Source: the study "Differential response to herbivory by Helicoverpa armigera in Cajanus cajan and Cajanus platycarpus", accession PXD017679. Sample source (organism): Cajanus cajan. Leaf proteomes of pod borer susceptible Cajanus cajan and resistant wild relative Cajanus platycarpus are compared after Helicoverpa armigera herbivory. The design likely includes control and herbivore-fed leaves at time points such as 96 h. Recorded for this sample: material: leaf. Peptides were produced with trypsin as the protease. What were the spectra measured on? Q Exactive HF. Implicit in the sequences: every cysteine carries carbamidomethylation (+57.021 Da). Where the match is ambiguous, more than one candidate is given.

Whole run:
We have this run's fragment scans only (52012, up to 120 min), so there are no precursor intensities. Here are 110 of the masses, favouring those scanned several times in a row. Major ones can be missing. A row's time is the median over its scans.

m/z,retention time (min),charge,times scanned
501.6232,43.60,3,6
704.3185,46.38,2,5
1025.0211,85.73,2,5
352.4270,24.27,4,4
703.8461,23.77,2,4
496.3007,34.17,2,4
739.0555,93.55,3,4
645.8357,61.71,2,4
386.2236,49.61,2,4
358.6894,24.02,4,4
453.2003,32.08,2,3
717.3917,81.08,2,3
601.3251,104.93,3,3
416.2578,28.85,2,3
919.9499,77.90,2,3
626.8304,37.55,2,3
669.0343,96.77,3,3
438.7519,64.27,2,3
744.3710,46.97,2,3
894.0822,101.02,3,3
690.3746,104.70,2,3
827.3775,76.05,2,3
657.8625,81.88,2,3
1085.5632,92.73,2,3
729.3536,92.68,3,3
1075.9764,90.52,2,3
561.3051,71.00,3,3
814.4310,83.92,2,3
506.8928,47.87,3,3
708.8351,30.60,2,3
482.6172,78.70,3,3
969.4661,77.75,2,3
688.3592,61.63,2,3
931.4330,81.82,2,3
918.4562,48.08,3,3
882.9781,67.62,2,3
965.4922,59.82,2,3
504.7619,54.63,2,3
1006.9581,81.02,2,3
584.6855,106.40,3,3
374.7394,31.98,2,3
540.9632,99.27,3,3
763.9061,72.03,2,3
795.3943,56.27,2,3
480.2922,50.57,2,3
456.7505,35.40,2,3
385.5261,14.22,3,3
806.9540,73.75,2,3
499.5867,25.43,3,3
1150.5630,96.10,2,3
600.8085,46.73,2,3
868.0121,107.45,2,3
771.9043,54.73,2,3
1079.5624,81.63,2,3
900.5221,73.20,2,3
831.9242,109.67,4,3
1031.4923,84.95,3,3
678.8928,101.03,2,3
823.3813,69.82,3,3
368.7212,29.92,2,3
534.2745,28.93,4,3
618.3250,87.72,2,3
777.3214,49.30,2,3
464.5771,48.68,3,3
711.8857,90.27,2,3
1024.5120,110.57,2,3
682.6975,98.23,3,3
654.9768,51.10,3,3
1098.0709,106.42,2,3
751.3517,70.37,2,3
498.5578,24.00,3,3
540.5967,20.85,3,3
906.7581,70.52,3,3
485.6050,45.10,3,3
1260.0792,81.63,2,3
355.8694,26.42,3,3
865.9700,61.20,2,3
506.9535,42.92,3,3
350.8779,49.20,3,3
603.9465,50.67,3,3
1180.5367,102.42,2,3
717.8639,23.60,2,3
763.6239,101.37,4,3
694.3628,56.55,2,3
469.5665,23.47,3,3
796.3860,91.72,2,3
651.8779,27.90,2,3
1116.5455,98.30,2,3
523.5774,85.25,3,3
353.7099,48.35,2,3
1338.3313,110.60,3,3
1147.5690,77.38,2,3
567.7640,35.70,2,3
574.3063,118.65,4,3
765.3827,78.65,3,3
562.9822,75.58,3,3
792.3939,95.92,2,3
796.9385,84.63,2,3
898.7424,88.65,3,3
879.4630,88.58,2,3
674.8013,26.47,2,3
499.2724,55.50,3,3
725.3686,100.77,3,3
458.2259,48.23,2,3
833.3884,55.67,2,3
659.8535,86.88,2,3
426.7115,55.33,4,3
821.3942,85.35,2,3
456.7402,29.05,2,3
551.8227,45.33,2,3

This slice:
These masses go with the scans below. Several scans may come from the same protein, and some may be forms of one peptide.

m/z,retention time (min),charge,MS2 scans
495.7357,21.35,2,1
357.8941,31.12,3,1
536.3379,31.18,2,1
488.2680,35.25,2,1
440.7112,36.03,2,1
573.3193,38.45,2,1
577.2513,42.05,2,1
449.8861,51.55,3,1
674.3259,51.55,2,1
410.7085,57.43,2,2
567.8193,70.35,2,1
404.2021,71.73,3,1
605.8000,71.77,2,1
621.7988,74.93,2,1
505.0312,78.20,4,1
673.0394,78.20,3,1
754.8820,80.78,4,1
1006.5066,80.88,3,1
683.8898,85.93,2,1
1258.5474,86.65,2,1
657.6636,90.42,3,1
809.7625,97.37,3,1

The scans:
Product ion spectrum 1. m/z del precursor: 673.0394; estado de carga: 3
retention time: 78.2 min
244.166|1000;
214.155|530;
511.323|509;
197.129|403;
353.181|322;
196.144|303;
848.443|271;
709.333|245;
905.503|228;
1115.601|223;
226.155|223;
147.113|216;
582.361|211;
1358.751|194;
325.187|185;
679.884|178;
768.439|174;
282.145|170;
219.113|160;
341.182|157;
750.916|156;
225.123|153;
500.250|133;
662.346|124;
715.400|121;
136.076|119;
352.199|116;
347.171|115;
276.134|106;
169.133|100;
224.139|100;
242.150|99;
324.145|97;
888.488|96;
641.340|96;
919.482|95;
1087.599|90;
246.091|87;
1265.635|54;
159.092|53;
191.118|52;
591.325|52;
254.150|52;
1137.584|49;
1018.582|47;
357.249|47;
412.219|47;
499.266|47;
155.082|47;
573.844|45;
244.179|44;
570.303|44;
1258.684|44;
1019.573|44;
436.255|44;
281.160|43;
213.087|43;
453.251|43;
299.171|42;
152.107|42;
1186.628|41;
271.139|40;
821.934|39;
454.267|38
Fragment ions:
y1	147.113
PG internal	155.082
imm W	159.092
AF-CO internal	191.118
PD internal	213.087
a2	214.155
AF internal	219.113
b2-H2O	224.139
b2-NH3	225.123
y2-H2O	226.155
b2	242.150
y2	244.166
GAF internal	276.134
b3-H2O	281.160
b3-NH3	282.145
b3	299.171
HW internal	324.145
PDK internal	341.182
GAFA internal	347.171
b4-H2O	352.199
b4-NH3	353.181
y3	357.249
APDK internal	412.219
y8++	453.251
PDKI internal	454.267
b5-H2O	499.266
b5-NH3	500.250
y5	511.323
b6-H2O	570.303
y10++	573.844
y6	582.361
PDKIH internal	591.325
b7-H2O	641.340
y12++	679.884
y13++	715.400
y14++	750.916
y7	768.439
b16-H2O++	821.934
y17++	888.488
y8	905.503
y9	1018.582
y12	1358.751
Ranking: {"QIGAFAAPDKIHWAPGLPK": "99%"}
From: acetate--CoA ligase (KK1_043678, A0A151QY83)

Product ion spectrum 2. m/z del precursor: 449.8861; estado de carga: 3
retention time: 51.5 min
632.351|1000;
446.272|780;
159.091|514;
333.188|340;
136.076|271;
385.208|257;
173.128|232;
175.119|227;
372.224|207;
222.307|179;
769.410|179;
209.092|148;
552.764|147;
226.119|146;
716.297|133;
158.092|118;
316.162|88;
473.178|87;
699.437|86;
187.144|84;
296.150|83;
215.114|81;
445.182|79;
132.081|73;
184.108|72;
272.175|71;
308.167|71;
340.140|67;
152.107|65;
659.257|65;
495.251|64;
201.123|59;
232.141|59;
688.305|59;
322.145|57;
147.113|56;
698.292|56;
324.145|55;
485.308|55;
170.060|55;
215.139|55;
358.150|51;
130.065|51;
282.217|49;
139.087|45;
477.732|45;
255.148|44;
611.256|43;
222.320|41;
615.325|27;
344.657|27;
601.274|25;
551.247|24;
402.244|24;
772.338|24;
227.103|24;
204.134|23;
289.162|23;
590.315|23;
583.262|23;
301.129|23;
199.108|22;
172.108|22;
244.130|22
Fragment ions:
imm Y	136.076
y1-NH3	158.092
imm W	159.091
y1	175.119
LT-CO internal	187.144
y2-NH3	215.114
LT internal	215.139
b2-H2O	226.119
b2-NH3	227.103
y2	232.141
b2	244.130
HW-CO internal	296.150
YH internal	301.129
y5-NH3++	308.167
y3-NH3	316.162
HW internal	324.145
y3	333.188
GYH internal	358.150
y6++	385.208
y4	446.272
DGYH internal	473.178
y8++	495.251
y9++	552.764
y5-NH3	615.325
y5	632.351
a6	688.305
b6-H2O	698.292
b6	716.297
y6	769.410
Ranking: {"DKDGYHWLTGR": "99%"}
From: acetate--CoA ligase (KK1_043678, A0A151QY83)

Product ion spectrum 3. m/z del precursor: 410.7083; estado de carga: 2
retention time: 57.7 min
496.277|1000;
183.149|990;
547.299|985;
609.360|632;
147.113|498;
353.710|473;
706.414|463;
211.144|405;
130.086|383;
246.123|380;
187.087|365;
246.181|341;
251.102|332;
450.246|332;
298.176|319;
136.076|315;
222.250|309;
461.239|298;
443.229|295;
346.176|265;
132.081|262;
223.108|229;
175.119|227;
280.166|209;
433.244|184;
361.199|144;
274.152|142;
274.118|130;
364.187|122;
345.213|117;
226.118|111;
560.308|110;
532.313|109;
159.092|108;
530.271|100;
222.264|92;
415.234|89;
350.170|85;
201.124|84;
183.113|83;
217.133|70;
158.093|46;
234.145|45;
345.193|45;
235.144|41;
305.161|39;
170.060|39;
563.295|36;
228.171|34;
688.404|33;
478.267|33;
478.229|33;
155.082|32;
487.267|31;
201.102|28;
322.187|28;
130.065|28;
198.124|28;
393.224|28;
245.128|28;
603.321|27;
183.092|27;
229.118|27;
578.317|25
Fragment ions:
y1-NH3	158.093
imm W	159.092
y1	175.119
a2	246.123
b2	274.118
y5++	274.152
y2-NH3	305.161
y2	322.187
y3	393.224
y4	450.246
y5-NH3	530.271
y5	547.299
Ranking: {"SWPGAFR": "85%"}
From: acetate--CoA ligase (KK1_043678, A0A151QY83)

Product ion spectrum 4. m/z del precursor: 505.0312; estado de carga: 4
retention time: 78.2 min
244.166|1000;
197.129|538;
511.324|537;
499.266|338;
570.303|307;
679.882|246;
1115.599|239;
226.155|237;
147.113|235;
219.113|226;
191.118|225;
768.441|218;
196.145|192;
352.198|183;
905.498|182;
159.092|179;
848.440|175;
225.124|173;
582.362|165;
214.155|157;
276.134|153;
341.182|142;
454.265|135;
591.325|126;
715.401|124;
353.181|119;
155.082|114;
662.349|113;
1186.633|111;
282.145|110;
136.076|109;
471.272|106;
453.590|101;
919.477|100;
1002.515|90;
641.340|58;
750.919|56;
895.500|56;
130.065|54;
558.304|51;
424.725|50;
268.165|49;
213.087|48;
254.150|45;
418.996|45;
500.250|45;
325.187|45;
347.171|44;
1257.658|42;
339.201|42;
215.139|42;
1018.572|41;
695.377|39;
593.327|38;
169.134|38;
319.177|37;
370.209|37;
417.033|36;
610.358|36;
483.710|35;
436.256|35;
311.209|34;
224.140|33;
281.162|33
Same neutral mass as scan 1, in a different charge state and at about the same time. Recurring here: scan 1's y2, y5, y6, y7, y8, y12++, y13++ and y14++.
Fragment ions:
y1	147.113
PG internal	155.082
imm W	159.092
AF-CO internal	191.118
PD internal	213.087
a2	214.155
AF internal	219.113
b2-H2O	224.140
b2-NH3	225.124
y2-H2O	226.155
y2	244.166
PGL internal	268.165
GAF internal	276.134
b3-H2O	281.162
b3-NH3	282.145
APGL internal	339.201
PDK internal	341.182
GAFA internal	347.171
b4-H2O	352.198
b4-NH3	353.181
b4	370.209
y12+++	453.590
PDKI internal	454.265
b5-H2O	499.266
b5-NH3	500.250
y5	511.324
b6-H2O	570.303
y6	582.362
PDKIH internal	591.325
b7-H2O	641.340
y12++	679.882
y13++	715.401
y14++	750.919
y7	768.441
y8	905.498
Ranking: {"QIGAFAAPDKIHWAPGLPK": "99%"}
From: acetate--CoA ligase (KK1_043678, A0A151QY83)

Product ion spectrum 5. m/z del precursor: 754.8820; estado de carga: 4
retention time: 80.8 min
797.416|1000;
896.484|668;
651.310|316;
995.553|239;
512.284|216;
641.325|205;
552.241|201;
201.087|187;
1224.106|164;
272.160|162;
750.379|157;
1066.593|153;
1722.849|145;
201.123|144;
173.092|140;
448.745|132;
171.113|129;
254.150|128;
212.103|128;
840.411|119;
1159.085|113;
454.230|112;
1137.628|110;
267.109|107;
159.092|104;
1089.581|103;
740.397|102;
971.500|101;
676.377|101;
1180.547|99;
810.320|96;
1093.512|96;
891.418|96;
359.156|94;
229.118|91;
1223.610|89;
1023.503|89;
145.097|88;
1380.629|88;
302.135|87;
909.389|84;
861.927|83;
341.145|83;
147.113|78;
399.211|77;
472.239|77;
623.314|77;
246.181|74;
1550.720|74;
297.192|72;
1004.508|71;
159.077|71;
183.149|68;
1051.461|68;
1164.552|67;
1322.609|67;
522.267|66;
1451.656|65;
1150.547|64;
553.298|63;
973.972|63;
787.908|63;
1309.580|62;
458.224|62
Fragment ions:
TA-CO internal	145.097
y1	147.113
GT internal	159.077
b2	171.113
TA internal	173.092
AE internal	201.087
EV-CO internal	201.123
EV internal	229.118
y2	246.181
b3-H2O	254.150
EH internal	267.109
b3	272.160
TAE internal	302.135
GTAE internal	359.156
y7++	399.211
y8++	448.745
b5-H2O	454.230
b5	472.239
y4	512.284
b6-H2O	553.298
y5-H2O	623.314
y5	641.325
y6	740.397
prec-H2O++++	750.379
y7	797.416
b16++	840.411
y16++	861.927
y8	896.484
b10	971.500
y18++	973.972
y9	995.553
y19++	1023.503
y10	1066.593
y11	1137.628
y22++	1159.085
y23++	1223.610
y23++ isotope	1224.106
y16	1722.849
Ranking: {"IGTAEVESALVSHPQCAEAAVVGVEHEVK": "99%"}
From: acetate--CoA ligase (KK1_043678, A0A151QY83)

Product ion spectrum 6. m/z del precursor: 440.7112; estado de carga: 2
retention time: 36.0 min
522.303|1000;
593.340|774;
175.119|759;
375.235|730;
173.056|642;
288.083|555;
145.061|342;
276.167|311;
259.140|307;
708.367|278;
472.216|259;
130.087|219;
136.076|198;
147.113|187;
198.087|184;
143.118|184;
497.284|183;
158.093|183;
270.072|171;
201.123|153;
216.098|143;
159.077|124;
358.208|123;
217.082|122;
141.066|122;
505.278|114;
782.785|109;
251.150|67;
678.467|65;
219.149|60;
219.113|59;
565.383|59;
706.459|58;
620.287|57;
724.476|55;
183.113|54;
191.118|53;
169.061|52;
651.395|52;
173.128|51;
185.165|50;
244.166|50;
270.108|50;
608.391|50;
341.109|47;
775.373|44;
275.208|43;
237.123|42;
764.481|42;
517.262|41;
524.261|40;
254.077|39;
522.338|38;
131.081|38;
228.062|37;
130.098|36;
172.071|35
Fragment ions:
a2	145.061
y1-NH3	158.093
b2	173.056
VT-CO internal	173.128
y1	175.119
VT-H2O internal	183.113
AF-CO internal	191.118
VT internal	201.123
AF internal	219.113
y2-NH3	259.140
b3-H2O	270.072
y2	276.167
b3	288.083
b4-H2O	341.109
y3-NH3	358.208
y3	375.235
y4-NH3	505.278
y4	522.303
y5	593.340
y6	708.367
Ranking: {"DGDAFVTR": "99%"}
From: acetate--CoA ligase (KK1_043678, A0A151QY83)

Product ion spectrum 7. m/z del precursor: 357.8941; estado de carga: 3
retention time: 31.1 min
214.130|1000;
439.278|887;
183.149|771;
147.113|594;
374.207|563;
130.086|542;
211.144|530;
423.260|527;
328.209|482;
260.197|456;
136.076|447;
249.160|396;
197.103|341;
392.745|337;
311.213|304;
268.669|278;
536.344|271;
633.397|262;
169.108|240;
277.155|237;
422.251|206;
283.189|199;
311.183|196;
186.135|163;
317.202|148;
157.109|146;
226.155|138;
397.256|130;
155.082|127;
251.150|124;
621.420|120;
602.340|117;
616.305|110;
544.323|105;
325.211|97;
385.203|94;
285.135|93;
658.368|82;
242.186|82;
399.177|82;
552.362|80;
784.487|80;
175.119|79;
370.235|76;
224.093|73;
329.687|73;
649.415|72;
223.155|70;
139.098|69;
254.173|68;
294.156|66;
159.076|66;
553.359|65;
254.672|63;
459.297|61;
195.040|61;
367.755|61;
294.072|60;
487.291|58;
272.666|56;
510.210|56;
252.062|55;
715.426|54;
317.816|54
Fragment ions:
y1-NH3	130.086
imm Y	136.076
y1	147.113
GP internal	155.082
PI-CO internal	183.149
a2	186.135
b2-NH3	197.103
PI internal	211.144
b2	214.130
PK internal	226.155
y2-H2O	242.186
IY-CO internal	249.160
y2	260.197
b5++	268.669
IY internal	277.155
a3	283.189
b3-NH3	294.156
b3	311.183
y5++	317.202
b6++	325.211
PIY internal	374.207
b4-NH3	422.251
y3	423.260
b4	439.278
PIYL internal	487.291
y4	536.344
a6	621.420
y5	633.397
b6	649.415
Ranking: {"RGPKPIYLK": "99%"}
From: acetate--CoA ligase (KK1_043678, A0A151QY83)

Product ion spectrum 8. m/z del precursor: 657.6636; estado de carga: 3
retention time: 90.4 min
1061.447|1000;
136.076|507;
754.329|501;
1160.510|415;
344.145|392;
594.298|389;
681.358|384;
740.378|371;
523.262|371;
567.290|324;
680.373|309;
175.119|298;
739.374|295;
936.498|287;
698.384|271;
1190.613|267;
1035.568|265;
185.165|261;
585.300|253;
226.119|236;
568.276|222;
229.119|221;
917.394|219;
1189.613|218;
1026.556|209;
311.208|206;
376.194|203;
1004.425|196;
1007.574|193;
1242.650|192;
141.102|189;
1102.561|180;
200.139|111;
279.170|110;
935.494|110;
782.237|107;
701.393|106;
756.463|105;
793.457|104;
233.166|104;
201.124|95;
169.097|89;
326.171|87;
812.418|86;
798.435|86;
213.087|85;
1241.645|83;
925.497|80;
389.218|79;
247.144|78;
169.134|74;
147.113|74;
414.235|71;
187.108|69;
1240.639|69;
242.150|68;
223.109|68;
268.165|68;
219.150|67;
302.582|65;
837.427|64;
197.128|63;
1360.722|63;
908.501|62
Fragment ions:
imm Y	136.076
y1	175.119
b2-NH3	213.087
IAG internal	242.150
b3-NH3	326.171
y3	376.194
b4	414.235
y4	523.262
b6-H2O	567.290
b6-NH3	568.276
b6	585.300
y5	594.298
b7-H2O	680.373
b7-NH3	681.358
b7	698.384
y6	754.329
b8-H2O	793.457
y7	917.394
y8	1004.425
y9	1061.447
y10	1160.510
Ranking: {"QTIAGNILVGSYCAFSNR": "99%"}
From: Eukaryotic translation initiation factor 6 (KK1_036318, A0A151RI77)
Likely interfering peptide: LDDVPAGIYTLNCLHLR (3+), giving b2 229.119, b3 344.145, y6 812.418, y8 1026.556, y9 1189.613

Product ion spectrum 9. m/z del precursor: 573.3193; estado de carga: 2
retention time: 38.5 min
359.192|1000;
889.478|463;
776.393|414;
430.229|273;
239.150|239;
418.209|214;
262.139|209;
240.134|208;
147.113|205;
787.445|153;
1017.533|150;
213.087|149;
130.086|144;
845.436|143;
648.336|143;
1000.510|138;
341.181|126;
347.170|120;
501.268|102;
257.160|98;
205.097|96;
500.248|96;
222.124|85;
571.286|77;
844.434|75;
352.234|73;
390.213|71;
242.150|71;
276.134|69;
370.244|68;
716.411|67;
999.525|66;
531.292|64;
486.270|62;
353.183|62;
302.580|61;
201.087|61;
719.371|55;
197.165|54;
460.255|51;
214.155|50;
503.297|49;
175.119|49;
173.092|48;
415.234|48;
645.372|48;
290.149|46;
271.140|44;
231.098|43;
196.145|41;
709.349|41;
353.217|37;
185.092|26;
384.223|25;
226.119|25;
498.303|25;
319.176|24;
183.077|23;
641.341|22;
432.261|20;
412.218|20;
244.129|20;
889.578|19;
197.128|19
Fragment ions:
y1-NH3	130.086
y1	147.113
PD-CO internal	185.092
PD internal	213.087
QI-CO internal	214.155
b2-H2O	239.150
b2-NH3	240.134
QI internal	242.150
y2-H2O	244.129
b2	257.160
y2	262.139
GAF internal	276.134
AFA internal	290.149
y3-H2O	341.181
GAFA internal	347.170
b3-H2O	352.234
b3-NH3	353.217
y3	359.192
b3	370.244
y4-H2O	412.218
y4	430.229
b5	498.303
y5	501.268
b6	645.372
y6	648.336
b7	716.411
y7	719.371
y8	776.393
b8	787.445
y9	889.478
b10	999.525
y10-NH3	1000.510
y10	1017.533
Ranking: {"KQIGAFAAPDK": "99%"}
From: acetate--CoA ligase (KK1_043678, A0A151QY83)

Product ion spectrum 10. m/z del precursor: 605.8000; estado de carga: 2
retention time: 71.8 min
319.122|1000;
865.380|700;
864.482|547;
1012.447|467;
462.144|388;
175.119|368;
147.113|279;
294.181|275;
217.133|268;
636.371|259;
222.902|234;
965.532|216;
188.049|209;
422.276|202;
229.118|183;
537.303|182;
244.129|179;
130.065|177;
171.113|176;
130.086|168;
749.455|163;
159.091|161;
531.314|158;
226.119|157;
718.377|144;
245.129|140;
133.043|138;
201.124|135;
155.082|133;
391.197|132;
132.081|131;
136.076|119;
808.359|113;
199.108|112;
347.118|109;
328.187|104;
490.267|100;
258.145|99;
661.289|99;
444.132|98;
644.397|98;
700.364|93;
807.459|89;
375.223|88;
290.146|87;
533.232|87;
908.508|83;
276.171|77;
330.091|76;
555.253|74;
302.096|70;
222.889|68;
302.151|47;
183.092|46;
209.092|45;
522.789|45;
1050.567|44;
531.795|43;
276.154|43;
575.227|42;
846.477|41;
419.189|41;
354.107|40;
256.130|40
Fragment ions:
y1-NH3	130.086
a1	133.043
y1	147.113
imm W	159.091
y2-H2O	276.171
y2	294.181
a2	319.122
DIV internal	328.187
b2	347.118
DKF internal	391.197
y3	422.276
b3-H2O	444.132
b3	462.144
VDKF internal	490.267
y4	537.303
b4	575.227
y5	636.371
y6	749.455
y7-H2O	846.477
y7	864.482
y8	1050.567
Ranking: {"CWDIVDKFK": "99%"}
From: acetate--CoA ligase (KK1_043678, A0A151QY83)

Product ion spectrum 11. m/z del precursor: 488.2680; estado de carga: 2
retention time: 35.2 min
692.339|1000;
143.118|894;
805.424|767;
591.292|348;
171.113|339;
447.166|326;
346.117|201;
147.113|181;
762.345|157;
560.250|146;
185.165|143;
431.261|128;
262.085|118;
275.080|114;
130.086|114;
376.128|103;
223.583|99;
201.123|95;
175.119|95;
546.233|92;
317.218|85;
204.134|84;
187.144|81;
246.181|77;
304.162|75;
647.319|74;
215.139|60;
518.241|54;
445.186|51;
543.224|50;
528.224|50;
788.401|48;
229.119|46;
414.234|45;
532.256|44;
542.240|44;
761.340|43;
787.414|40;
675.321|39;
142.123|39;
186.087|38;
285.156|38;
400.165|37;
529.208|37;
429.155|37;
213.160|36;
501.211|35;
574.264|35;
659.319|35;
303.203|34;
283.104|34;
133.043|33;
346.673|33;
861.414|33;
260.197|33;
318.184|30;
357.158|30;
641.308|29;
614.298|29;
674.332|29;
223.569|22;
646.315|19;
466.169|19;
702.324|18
Fragment ions:
y1-NH3	130.086
imm C(cam)	133.043
a2	143.118
y1	147.113
b2	171.113
VI-CO internal	185.165
NA internal	186.087
IT-CO internal	187.144
VI internal	213.160
IT internal	215.139
y2	246.181
TC internal	262.085
CN internal	275.080
NAV internal	285.156
y3	317.218
CNA internal	346.117
y6++	346.673
TCN internal	376.128
y4-NH3	414.234
y4	431.261
CNAV internal	445.186
TCNA internal	447.166
y5-NH3	574.264
y5	591.292
b6-H2O	641.308
b6	659.319
y6-H2O	674.332
y6	692.339
y7-H2O	787.414
y7-NH3	788.401
y7	805.424
Ranking: {"AVITCNAVK": "99%"}
From: acetate--CoA ligase (KK1_043678, A0A151QY83)

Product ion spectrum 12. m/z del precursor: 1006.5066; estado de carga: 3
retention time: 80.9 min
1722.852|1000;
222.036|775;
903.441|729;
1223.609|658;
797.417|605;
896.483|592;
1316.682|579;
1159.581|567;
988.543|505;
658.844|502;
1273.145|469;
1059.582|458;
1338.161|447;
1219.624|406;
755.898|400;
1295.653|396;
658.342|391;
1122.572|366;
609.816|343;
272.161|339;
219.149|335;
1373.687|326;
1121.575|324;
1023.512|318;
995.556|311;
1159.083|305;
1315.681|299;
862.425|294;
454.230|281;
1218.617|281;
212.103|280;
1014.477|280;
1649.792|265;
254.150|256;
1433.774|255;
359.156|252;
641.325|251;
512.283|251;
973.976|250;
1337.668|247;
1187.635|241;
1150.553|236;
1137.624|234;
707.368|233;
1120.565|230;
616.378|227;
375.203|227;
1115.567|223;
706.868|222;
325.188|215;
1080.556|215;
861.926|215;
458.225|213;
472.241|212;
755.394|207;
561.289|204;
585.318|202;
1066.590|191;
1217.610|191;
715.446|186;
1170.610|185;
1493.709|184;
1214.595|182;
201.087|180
Fragment ions:
b3-H2O	254.150
b3	272.161
b4-H2O	325.188
GTAE internal	359.156
b5-H2O	454.230
b5	472.241
y4	512.283
y5	641.325
y7	797.417
y16++	861.926
y16++ isotope	862.425
y8	896.483
y18++	973.976
y9	995.556
y19++	1023.512
y10	1066.590
y21++	1115.567
y11	1137.624
y22++	1159.083
y22++ isotope	1159.581
y23-H2O++	1214.595
y23++	1223.609
y24++	1273.145
y25++	1337.668
y25++ isotope	1338.161
y16	1722.852
Ranking: {"IGTAEVESALVSHPQCAEAAVVGVEHEVK isolated at M+1": "99%"}
From: acetate--CoA ligase (KK1_043678, A0A151QY83)

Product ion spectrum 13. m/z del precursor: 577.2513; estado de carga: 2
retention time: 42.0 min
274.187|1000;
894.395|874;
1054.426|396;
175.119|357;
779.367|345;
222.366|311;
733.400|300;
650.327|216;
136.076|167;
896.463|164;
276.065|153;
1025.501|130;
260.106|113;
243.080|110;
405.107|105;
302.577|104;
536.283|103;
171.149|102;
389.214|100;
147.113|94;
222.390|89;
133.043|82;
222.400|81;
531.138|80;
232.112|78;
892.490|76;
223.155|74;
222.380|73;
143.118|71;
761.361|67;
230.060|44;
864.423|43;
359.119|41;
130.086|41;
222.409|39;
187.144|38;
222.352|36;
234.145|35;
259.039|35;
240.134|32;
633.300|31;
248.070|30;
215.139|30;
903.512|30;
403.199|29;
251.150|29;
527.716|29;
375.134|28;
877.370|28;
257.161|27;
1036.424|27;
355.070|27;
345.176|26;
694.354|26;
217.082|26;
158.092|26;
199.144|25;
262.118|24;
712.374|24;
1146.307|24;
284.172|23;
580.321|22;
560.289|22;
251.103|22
Fragment ions:
imm C(cam)	133.043
y1-NH3	158.092
y1	175.119
a2	232.112
CD-CO internal	248.070
y2-NH3	257.161
b2	260.106
NF internal	262.118
y2	274.187
CD internal	276.065
DEN internal	359.119
b3	375.134
y3	389.214
CDE internal	405.107
y8++	527.716
y4	536.283
y5-NH3	633.300
y5	650.327
y6-H2O	761.361
y6	779.367
y7-NH3	877.370
y7	894.395
y8-H2O	1036.424
y8	1054.426
Ranking: {"VCDENFDVR": "99%"}
From: acetate--CoA ligase (KK1_043678, A0A151QY83)

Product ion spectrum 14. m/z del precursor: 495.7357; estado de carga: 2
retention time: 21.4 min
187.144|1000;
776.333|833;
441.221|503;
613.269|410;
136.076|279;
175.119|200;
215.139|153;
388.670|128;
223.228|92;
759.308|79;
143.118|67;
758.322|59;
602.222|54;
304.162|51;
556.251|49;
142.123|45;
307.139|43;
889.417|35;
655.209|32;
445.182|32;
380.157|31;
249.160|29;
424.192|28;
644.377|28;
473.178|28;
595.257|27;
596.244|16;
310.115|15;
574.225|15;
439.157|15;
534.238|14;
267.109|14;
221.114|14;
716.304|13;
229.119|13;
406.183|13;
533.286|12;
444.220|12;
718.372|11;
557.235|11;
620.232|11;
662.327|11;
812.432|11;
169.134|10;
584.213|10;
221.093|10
Fragment ions:
imm Y	136.076
y1	175.119
a2	187.144
b2	215.139
YG internal	221.093
HE internal	267.109
y2	304.162
y5++	307.139
GDH internal	310.115
y6-NH3++	380.157
y6++	388.670
y3-NH3	424.192
GDHE internal	439.157
y3	441.221
YGDH internal	473.178
y4	556.251
y5-H2O	595.257
y5-NH3	596.244
y5	613.269
y6-H2O	758.322
y6-NH3	759.308
y6	776.333
y7	889.417
Ranking: {"TLYGDHER": "99%"}
From: acetate--CoA ligase (KK1_043678, A0A151QY83)

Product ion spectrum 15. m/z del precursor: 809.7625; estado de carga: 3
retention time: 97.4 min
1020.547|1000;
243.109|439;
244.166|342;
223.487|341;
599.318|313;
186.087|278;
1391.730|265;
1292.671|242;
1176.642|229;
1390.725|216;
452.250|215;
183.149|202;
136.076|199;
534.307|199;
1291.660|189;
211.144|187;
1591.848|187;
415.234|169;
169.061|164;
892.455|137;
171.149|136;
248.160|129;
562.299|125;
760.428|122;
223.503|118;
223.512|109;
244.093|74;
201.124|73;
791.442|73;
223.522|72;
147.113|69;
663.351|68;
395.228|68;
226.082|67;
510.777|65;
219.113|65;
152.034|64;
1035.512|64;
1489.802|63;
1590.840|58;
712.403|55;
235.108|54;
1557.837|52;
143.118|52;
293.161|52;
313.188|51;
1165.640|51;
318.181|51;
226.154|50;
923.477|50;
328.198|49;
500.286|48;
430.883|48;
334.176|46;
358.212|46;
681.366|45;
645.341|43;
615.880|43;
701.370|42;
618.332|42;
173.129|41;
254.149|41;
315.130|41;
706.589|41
Fragment ions:
imm Y	136.076
y1	147.113
b2-NH3	169.061
b2	186.087
b3-NH3	226.082
b3	243.109
GVP internal	254.149
AFV internal	318.181
y5-H2O++	328.198
GIY internal	334.176
y8++	510.777
y6	760.428
y8	1020.547
y10	1176.642
y11	1291.660
y11 isotope	1292.671
y12	1390.725
y12 isotope	1391.730
y13	1489.802
y14	1590.840
y14 isotope	1591.848
Ranking: {"GQGIYAFVTVVDGVPYSEQLRK isolated at M+1": "99%"}
From: acetate--CoA ligase (KK1_043678, A0A151QY83)

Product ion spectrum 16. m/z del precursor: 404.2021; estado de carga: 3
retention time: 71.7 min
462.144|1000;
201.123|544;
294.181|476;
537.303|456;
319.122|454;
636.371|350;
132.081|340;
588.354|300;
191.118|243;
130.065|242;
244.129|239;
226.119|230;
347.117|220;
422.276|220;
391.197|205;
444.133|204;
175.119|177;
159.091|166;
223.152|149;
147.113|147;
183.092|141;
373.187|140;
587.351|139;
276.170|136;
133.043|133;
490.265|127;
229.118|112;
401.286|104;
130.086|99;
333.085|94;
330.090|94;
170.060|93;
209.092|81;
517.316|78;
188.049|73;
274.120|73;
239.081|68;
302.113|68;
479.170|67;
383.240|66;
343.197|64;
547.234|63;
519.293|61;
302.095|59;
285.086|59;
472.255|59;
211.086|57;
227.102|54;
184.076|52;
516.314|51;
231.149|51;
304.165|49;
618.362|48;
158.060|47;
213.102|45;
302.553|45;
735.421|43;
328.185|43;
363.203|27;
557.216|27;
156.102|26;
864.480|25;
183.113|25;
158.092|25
Same neutral mass as scan 10, at another charge and at about the same time. Shared peaks include scan 10's b2, b3, y1, y2, y3, y4, y5 and y7.
Fragment ions:
y1-NH3	130.086
a1	133.043
y1	147.113
imm W	159.091
DI-CO internal	201.123
DI internal	229.118
DK internal	244.129
WD-CO internal	274.120
y2-H2O	276.170
y2	294.181
WD internal	302.113
a2	319.122
DIV internal	328.185
VDK internal	343.197
b2	347.117
DKF internal	391.197
y3	422.276
b3-H2O	444.133
b3	462.144
VDKF internal	490.265
y4-H2O	519.293
y4	537.303
b4-H2O	557.216
y5-H2O	618.362
y5	636.371
y7	864.480
Ranking: {"CWDIVDKFK": "99%"}
From: acetate--CoA ligase (KK1_043678, A0A151QY83)

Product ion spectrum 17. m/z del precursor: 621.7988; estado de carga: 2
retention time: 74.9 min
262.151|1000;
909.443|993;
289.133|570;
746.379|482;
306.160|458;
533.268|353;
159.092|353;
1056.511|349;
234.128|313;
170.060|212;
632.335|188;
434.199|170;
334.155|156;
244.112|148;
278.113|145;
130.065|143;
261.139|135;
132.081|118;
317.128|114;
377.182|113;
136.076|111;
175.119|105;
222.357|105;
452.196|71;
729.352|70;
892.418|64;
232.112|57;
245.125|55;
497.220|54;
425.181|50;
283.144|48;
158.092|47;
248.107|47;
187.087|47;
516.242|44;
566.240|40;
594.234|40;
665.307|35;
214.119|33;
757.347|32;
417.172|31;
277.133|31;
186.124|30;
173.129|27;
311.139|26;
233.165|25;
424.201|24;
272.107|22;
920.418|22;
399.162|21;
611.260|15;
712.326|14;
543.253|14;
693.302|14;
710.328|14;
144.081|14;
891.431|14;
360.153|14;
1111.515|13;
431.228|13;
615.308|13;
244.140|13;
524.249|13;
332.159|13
Fragment ions:
imm Y	136.076
y1-NH3	158.092
imm W	159.092
y1	175.119
NV-CO internal	186.124
NV internal	214.119
y2-H2O	244.140
y2-NH3	245.125
y2	262.151
YN internal	278.113
FY-CO internal	283.144
a2	306.160
FY internal	311.139
b2	334.155
y3-NH3	360.153
y3	377.182
y4-NH3	417.172
FYN internal	425.181
y4	434.199
b3	497.220
y5-NH3	516.242
FYNV internal	524.249
y5	533.268
b4-NH3	594.234
b4	611.260
y6-NH3	615.308
y6	632.335
b5-NH3	693.302
b5	710.328
y7-NH3	729.352
y7	746.379
y8-H2O	891.431
y8-NH3	892.418
y8	909.443
y9	1056.511
Ranking: {"WFYNVVGDSR": "99%"}
From: acetate--CoA ligase (KK1_043678, A0A151QY83)

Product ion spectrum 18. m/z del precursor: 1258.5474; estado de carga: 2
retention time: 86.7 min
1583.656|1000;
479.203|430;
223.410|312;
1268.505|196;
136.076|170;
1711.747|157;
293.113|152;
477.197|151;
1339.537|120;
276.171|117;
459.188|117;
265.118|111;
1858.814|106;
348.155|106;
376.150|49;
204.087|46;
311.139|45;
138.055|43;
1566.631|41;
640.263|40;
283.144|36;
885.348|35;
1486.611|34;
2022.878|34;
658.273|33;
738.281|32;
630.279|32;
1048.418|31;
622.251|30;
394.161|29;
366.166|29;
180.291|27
Fragment ions:
imm Y	136.076
a2	265.118
FK internal	276.171
YF-CO internal	283.144
b2	293.113
YF internal	311.139
a3	366.166
b3-H2O	376.150
b3	394.161
b4-H2O	477.197
y4	479.203
a5	630.279
b5-H2O	640.263
b5	658.273
y7	738.281
y8	885.348
y9	1048.418
y11	1268.505
y12	1339.537
y13	1486.611
y14-NH3	1566.631
y14	1583.656
y15	1711.747
y16	1858.814
Ranking: {"YETTYFKPFAGYYFSGDGCSR": "99%"}
From: acetate--CoA ligase (KK1_043678, A0A151QY83)

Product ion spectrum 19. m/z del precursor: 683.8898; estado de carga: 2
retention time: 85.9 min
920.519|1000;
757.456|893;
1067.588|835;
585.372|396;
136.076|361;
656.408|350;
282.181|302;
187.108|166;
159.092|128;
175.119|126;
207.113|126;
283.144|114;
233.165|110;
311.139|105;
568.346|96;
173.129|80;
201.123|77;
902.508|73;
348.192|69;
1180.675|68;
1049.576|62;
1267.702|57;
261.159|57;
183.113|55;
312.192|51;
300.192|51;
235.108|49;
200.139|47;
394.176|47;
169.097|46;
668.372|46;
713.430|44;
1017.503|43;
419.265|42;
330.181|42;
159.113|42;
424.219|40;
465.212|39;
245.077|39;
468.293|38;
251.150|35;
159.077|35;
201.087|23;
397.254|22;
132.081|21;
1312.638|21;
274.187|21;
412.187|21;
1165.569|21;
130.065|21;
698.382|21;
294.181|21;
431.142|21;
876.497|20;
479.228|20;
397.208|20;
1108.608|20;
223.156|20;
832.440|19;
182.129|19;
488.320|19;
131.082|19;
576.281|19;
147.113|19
Fragment ions:
imm Y	136.076
a2	159.113
b2-H2O	169.097
SI-CO internal	173.129
y1	175.119
SI-H2O internal	183.113
b2	187.108
SI internal	201.123
IF-CO internal	233.165
IF internal	261.159
y2	274.187
b3-H2O	282.181
FY-CO internal	283.144
PTL-H2O internal	294.181
b3	300.192
FY internal	311.139
PTL internal	312.192
SIF-H2O internal	330.181
SIF internal	348.192
FYT-H2O internal	394.176
FYT internal	412.187
y4	488.320
y5-NH3	568.346
y5	585.372
y6	656.408
y7	757.456
y8-H2O	902.508
y8	920.519
y9-H2O	1049.576
y9	1067.588
y10	1180.675
y11	1267.702
Ranking: {"VSIFYTAPTLVR": "99%"}
From: acetate--CoA ligase (KK1_043678, A0A151QY83)

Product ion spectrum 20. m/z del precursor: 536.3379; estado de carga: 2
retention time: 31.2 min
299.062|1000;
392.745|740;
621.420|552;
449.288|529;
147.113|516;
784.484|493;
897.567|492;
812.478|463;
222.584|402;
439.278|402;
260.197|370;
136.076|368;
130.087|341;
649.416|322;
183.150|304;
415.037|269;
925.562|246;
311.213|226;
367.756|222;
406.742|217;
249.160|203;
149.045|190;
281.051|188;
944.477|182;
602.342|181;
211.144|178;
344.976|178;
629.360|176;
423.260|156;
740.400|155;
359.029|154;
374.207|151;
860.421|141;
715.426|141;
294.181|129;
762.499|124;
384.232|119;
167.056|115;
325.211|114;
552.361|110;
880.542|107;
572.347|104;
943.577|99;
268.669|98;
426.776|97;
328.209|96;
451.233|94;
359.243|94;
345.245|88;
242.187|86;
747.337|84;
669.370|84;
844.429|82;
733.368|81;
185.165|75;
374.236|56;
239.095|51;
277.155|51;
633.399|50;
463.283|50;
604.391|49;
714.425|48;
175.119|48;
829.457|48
Same neutral mass as scan 7, at another charge and at about the same time. Recurring here: that scan's b4, b5++, b6, b6++, y1, y2, y3 and y5.
Fragment ions:
y1-NH3	130.087
imm Y	136.076
y1	147.113
y2-H2O	242.187
y2	260.197
b5++	268.669
b6++	325.211
PIY internal	374.207
b7++	406.742
y3	423.260
b4	439.278
b8++	463.283
a6	621.420
y5	633.399
b6	649.416
a7	784.484
b7	812.478
a8	897.567
b8	925.562
Ranking: {"RGPKPIYLK": "95%"}
From: acetate--CoA ligase (KK1_043678, A0A151QY83)

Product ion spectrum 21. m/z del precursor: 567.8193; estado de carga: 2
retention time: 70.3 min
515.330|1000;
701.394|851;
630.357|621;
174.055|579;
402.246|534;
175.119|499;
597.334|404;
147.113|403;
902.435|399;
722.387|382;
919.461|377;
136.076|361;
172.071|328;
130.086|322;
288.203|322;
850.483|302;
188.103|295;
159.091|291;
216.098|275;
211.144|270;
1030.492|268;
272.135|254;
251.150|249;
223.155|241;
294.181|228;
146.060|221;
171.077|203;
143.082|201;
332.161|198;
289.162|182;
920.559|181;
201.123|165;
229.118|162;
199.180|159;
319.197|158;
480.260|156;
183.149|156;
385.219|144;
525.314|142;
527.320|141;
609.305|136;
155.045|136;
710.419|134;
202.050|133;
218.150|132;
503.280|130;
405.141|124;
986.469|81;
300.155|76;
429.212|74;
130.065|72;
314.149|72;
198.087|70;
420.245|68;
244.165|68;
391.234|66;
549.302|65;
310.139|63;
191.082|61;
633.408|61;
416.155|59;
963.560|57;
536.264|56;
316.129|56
Fragment ions:
y1-NH3	130.086
y1	147.113
b2-NH3	155.045
imm W	159.091
b2	172.071
y2	294.181
y3	480.260
y4	609.305
y5	722.387
y6	850.483
y7	963.560
Ranking: {"GNIKIEWFK": "98%"}
From: acetate--CoA ligase (KK1_043678, A0A151QY83)

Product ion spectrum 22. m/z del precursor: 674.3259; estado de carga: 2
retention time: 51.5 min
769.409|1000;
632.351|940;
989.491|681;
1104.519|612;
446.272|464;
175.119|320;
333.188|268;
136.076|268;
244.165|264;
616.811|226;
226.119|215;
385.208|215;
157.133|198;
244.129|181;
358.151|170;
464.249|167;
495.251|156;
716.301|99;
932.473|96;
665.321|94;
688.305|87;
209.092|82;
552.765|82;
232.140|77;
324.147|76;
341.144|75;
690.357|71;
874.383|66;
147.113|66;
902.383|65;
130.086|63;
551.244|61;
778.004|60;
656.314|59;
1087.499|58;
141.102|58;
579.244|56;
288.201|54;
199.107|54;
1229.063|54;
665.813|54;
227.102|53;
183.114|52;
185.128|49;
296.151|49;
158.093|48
Same neutral mass as scan 2, in a different charge state and at about the same time. The peaks in common include scan 2's y2, y3, y4, y5, y6, y6++, y8++ and y9++.
Fragment ions:
imm Y	136.076
y1-NH3	158.093
y1	175.119
b2-H2O	226.119
b2-NH3	227.102
y2	232.140
b2	244.129
HW-CO internal	296.151
HW internal	324.147
y3	333.188
b3-H2O	341.144
GYH internal	358.151
y6++	385.208
y4	446.272
y8++	495.251
a5	551.244
y9++	552.765
b5	579.244
y10++	616.811
y5	632.351
prec-H2O++	665.321
prec-NH3++	665.813
a6	688.305
b6	716.301
y6	769.409
a7	874.383
b7	902.383
y7	932.473
y8	989.491
y9-NH3	1087.499
y9	1104.519
Ranking: {"DKDGYHWLTGR": "99%"}
From: acetate--CoA ligase (KK1_043678, A0A151QY83)

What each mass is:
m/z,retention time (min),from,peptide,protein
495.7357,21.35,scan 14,TLYGDHER,acetate--CoA ligase (A0A151QY83)
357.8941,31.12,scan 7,RGPKPIYLK,acetate--CoA ligase (A0A151QY83)
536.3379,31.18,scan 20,RGPKPIYLK,acetate--CoA ligase (A0A151QY83)
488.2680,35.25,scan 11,AVITCNAVK,acetate--CoA ligase (A0A151QY83)
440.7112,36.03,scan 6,DGDAFVTR,acetate--CoA ligase (A0A151QY83)
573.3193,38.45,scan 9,KQIGAFAAPDK,acetate--CoA ligase (A0A151QY83)
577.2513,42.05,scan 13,VCDENFDVR,acetate--CoA ligase (A0A151QY83)
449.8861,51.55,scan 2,DKDGYHWLTGR,acetate--CoA ligase (A0A151QY83)
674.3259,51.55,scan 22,DKDGYHWLTGR,acetate--CoA ligase (A0A151QY83)
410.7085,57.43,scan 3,SWPGAFR,acetate--CoA ligase (A0A151QY83)
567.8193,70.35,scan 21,GNIKIEWFK,acetate--CoA ligase (A0A151QY83)
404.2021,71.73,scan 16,CWDIVDKFK,acetate--CoA ligase (A0A151QY83)
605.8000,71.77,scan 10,CWDIVDKFK,acetate--CoA ligase (A0A151QY83)
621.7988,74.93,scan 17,WFYNVVGDSR,acetate--CoA ligase (A0A151QY83)
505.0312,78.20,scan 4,QIGAFAAPDKIHWAPGLPK,acetate--CoA ligase (A0A151QY83)
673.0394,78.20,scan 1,QIGAFAAPDKIHWAPGLPK,acetate--CoA ligase (A0A151QY83)
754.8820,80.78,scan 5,IGTAEVESALVSHPQCAEAAVVGVEHEVK,acetate--CoA ligase (A0A151QY83)
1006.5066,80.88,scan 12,IGTAEVESALVSHPQCAEAAVVGVEHEVK isolated at M+1,acetate--CoA ligase (A0A151QY83)
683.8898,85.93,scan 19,VSIFYTAPTLVR,acetate--CoA ligase (A0A151QY83)
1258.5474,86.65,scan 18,YETTYFKPFAGYYFSGDGCSR,acetate--CoA ligase (A0A151QY83)
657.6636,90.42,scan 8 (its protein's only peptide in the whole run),QTIAGNILVGSYCAFSNR,Eukaryotic translation initiation factor 6 (A0A151RI77) (rests on one peptide)
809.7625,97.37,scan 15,GQGIYAFVTVVDGVPYSEQLRK isolated at M+1,acetate--CoA ligase (A0A151QY83)

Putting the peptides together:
- Scans 1, 2, 3, 4, 5, 6, 7, 9, 10, 11, 12, 13, 14, 15, 16, 17, 18, 19, 20, 21 and 22: 16 peptides of acetate--CoA ligase (KK1_043678, A0A151QY83). These scans cover residues 152-160, 162-170, 282-299, 448-468, 473-480, 503-512, 575-621, 633-683 and 691-710 of its 753 residues.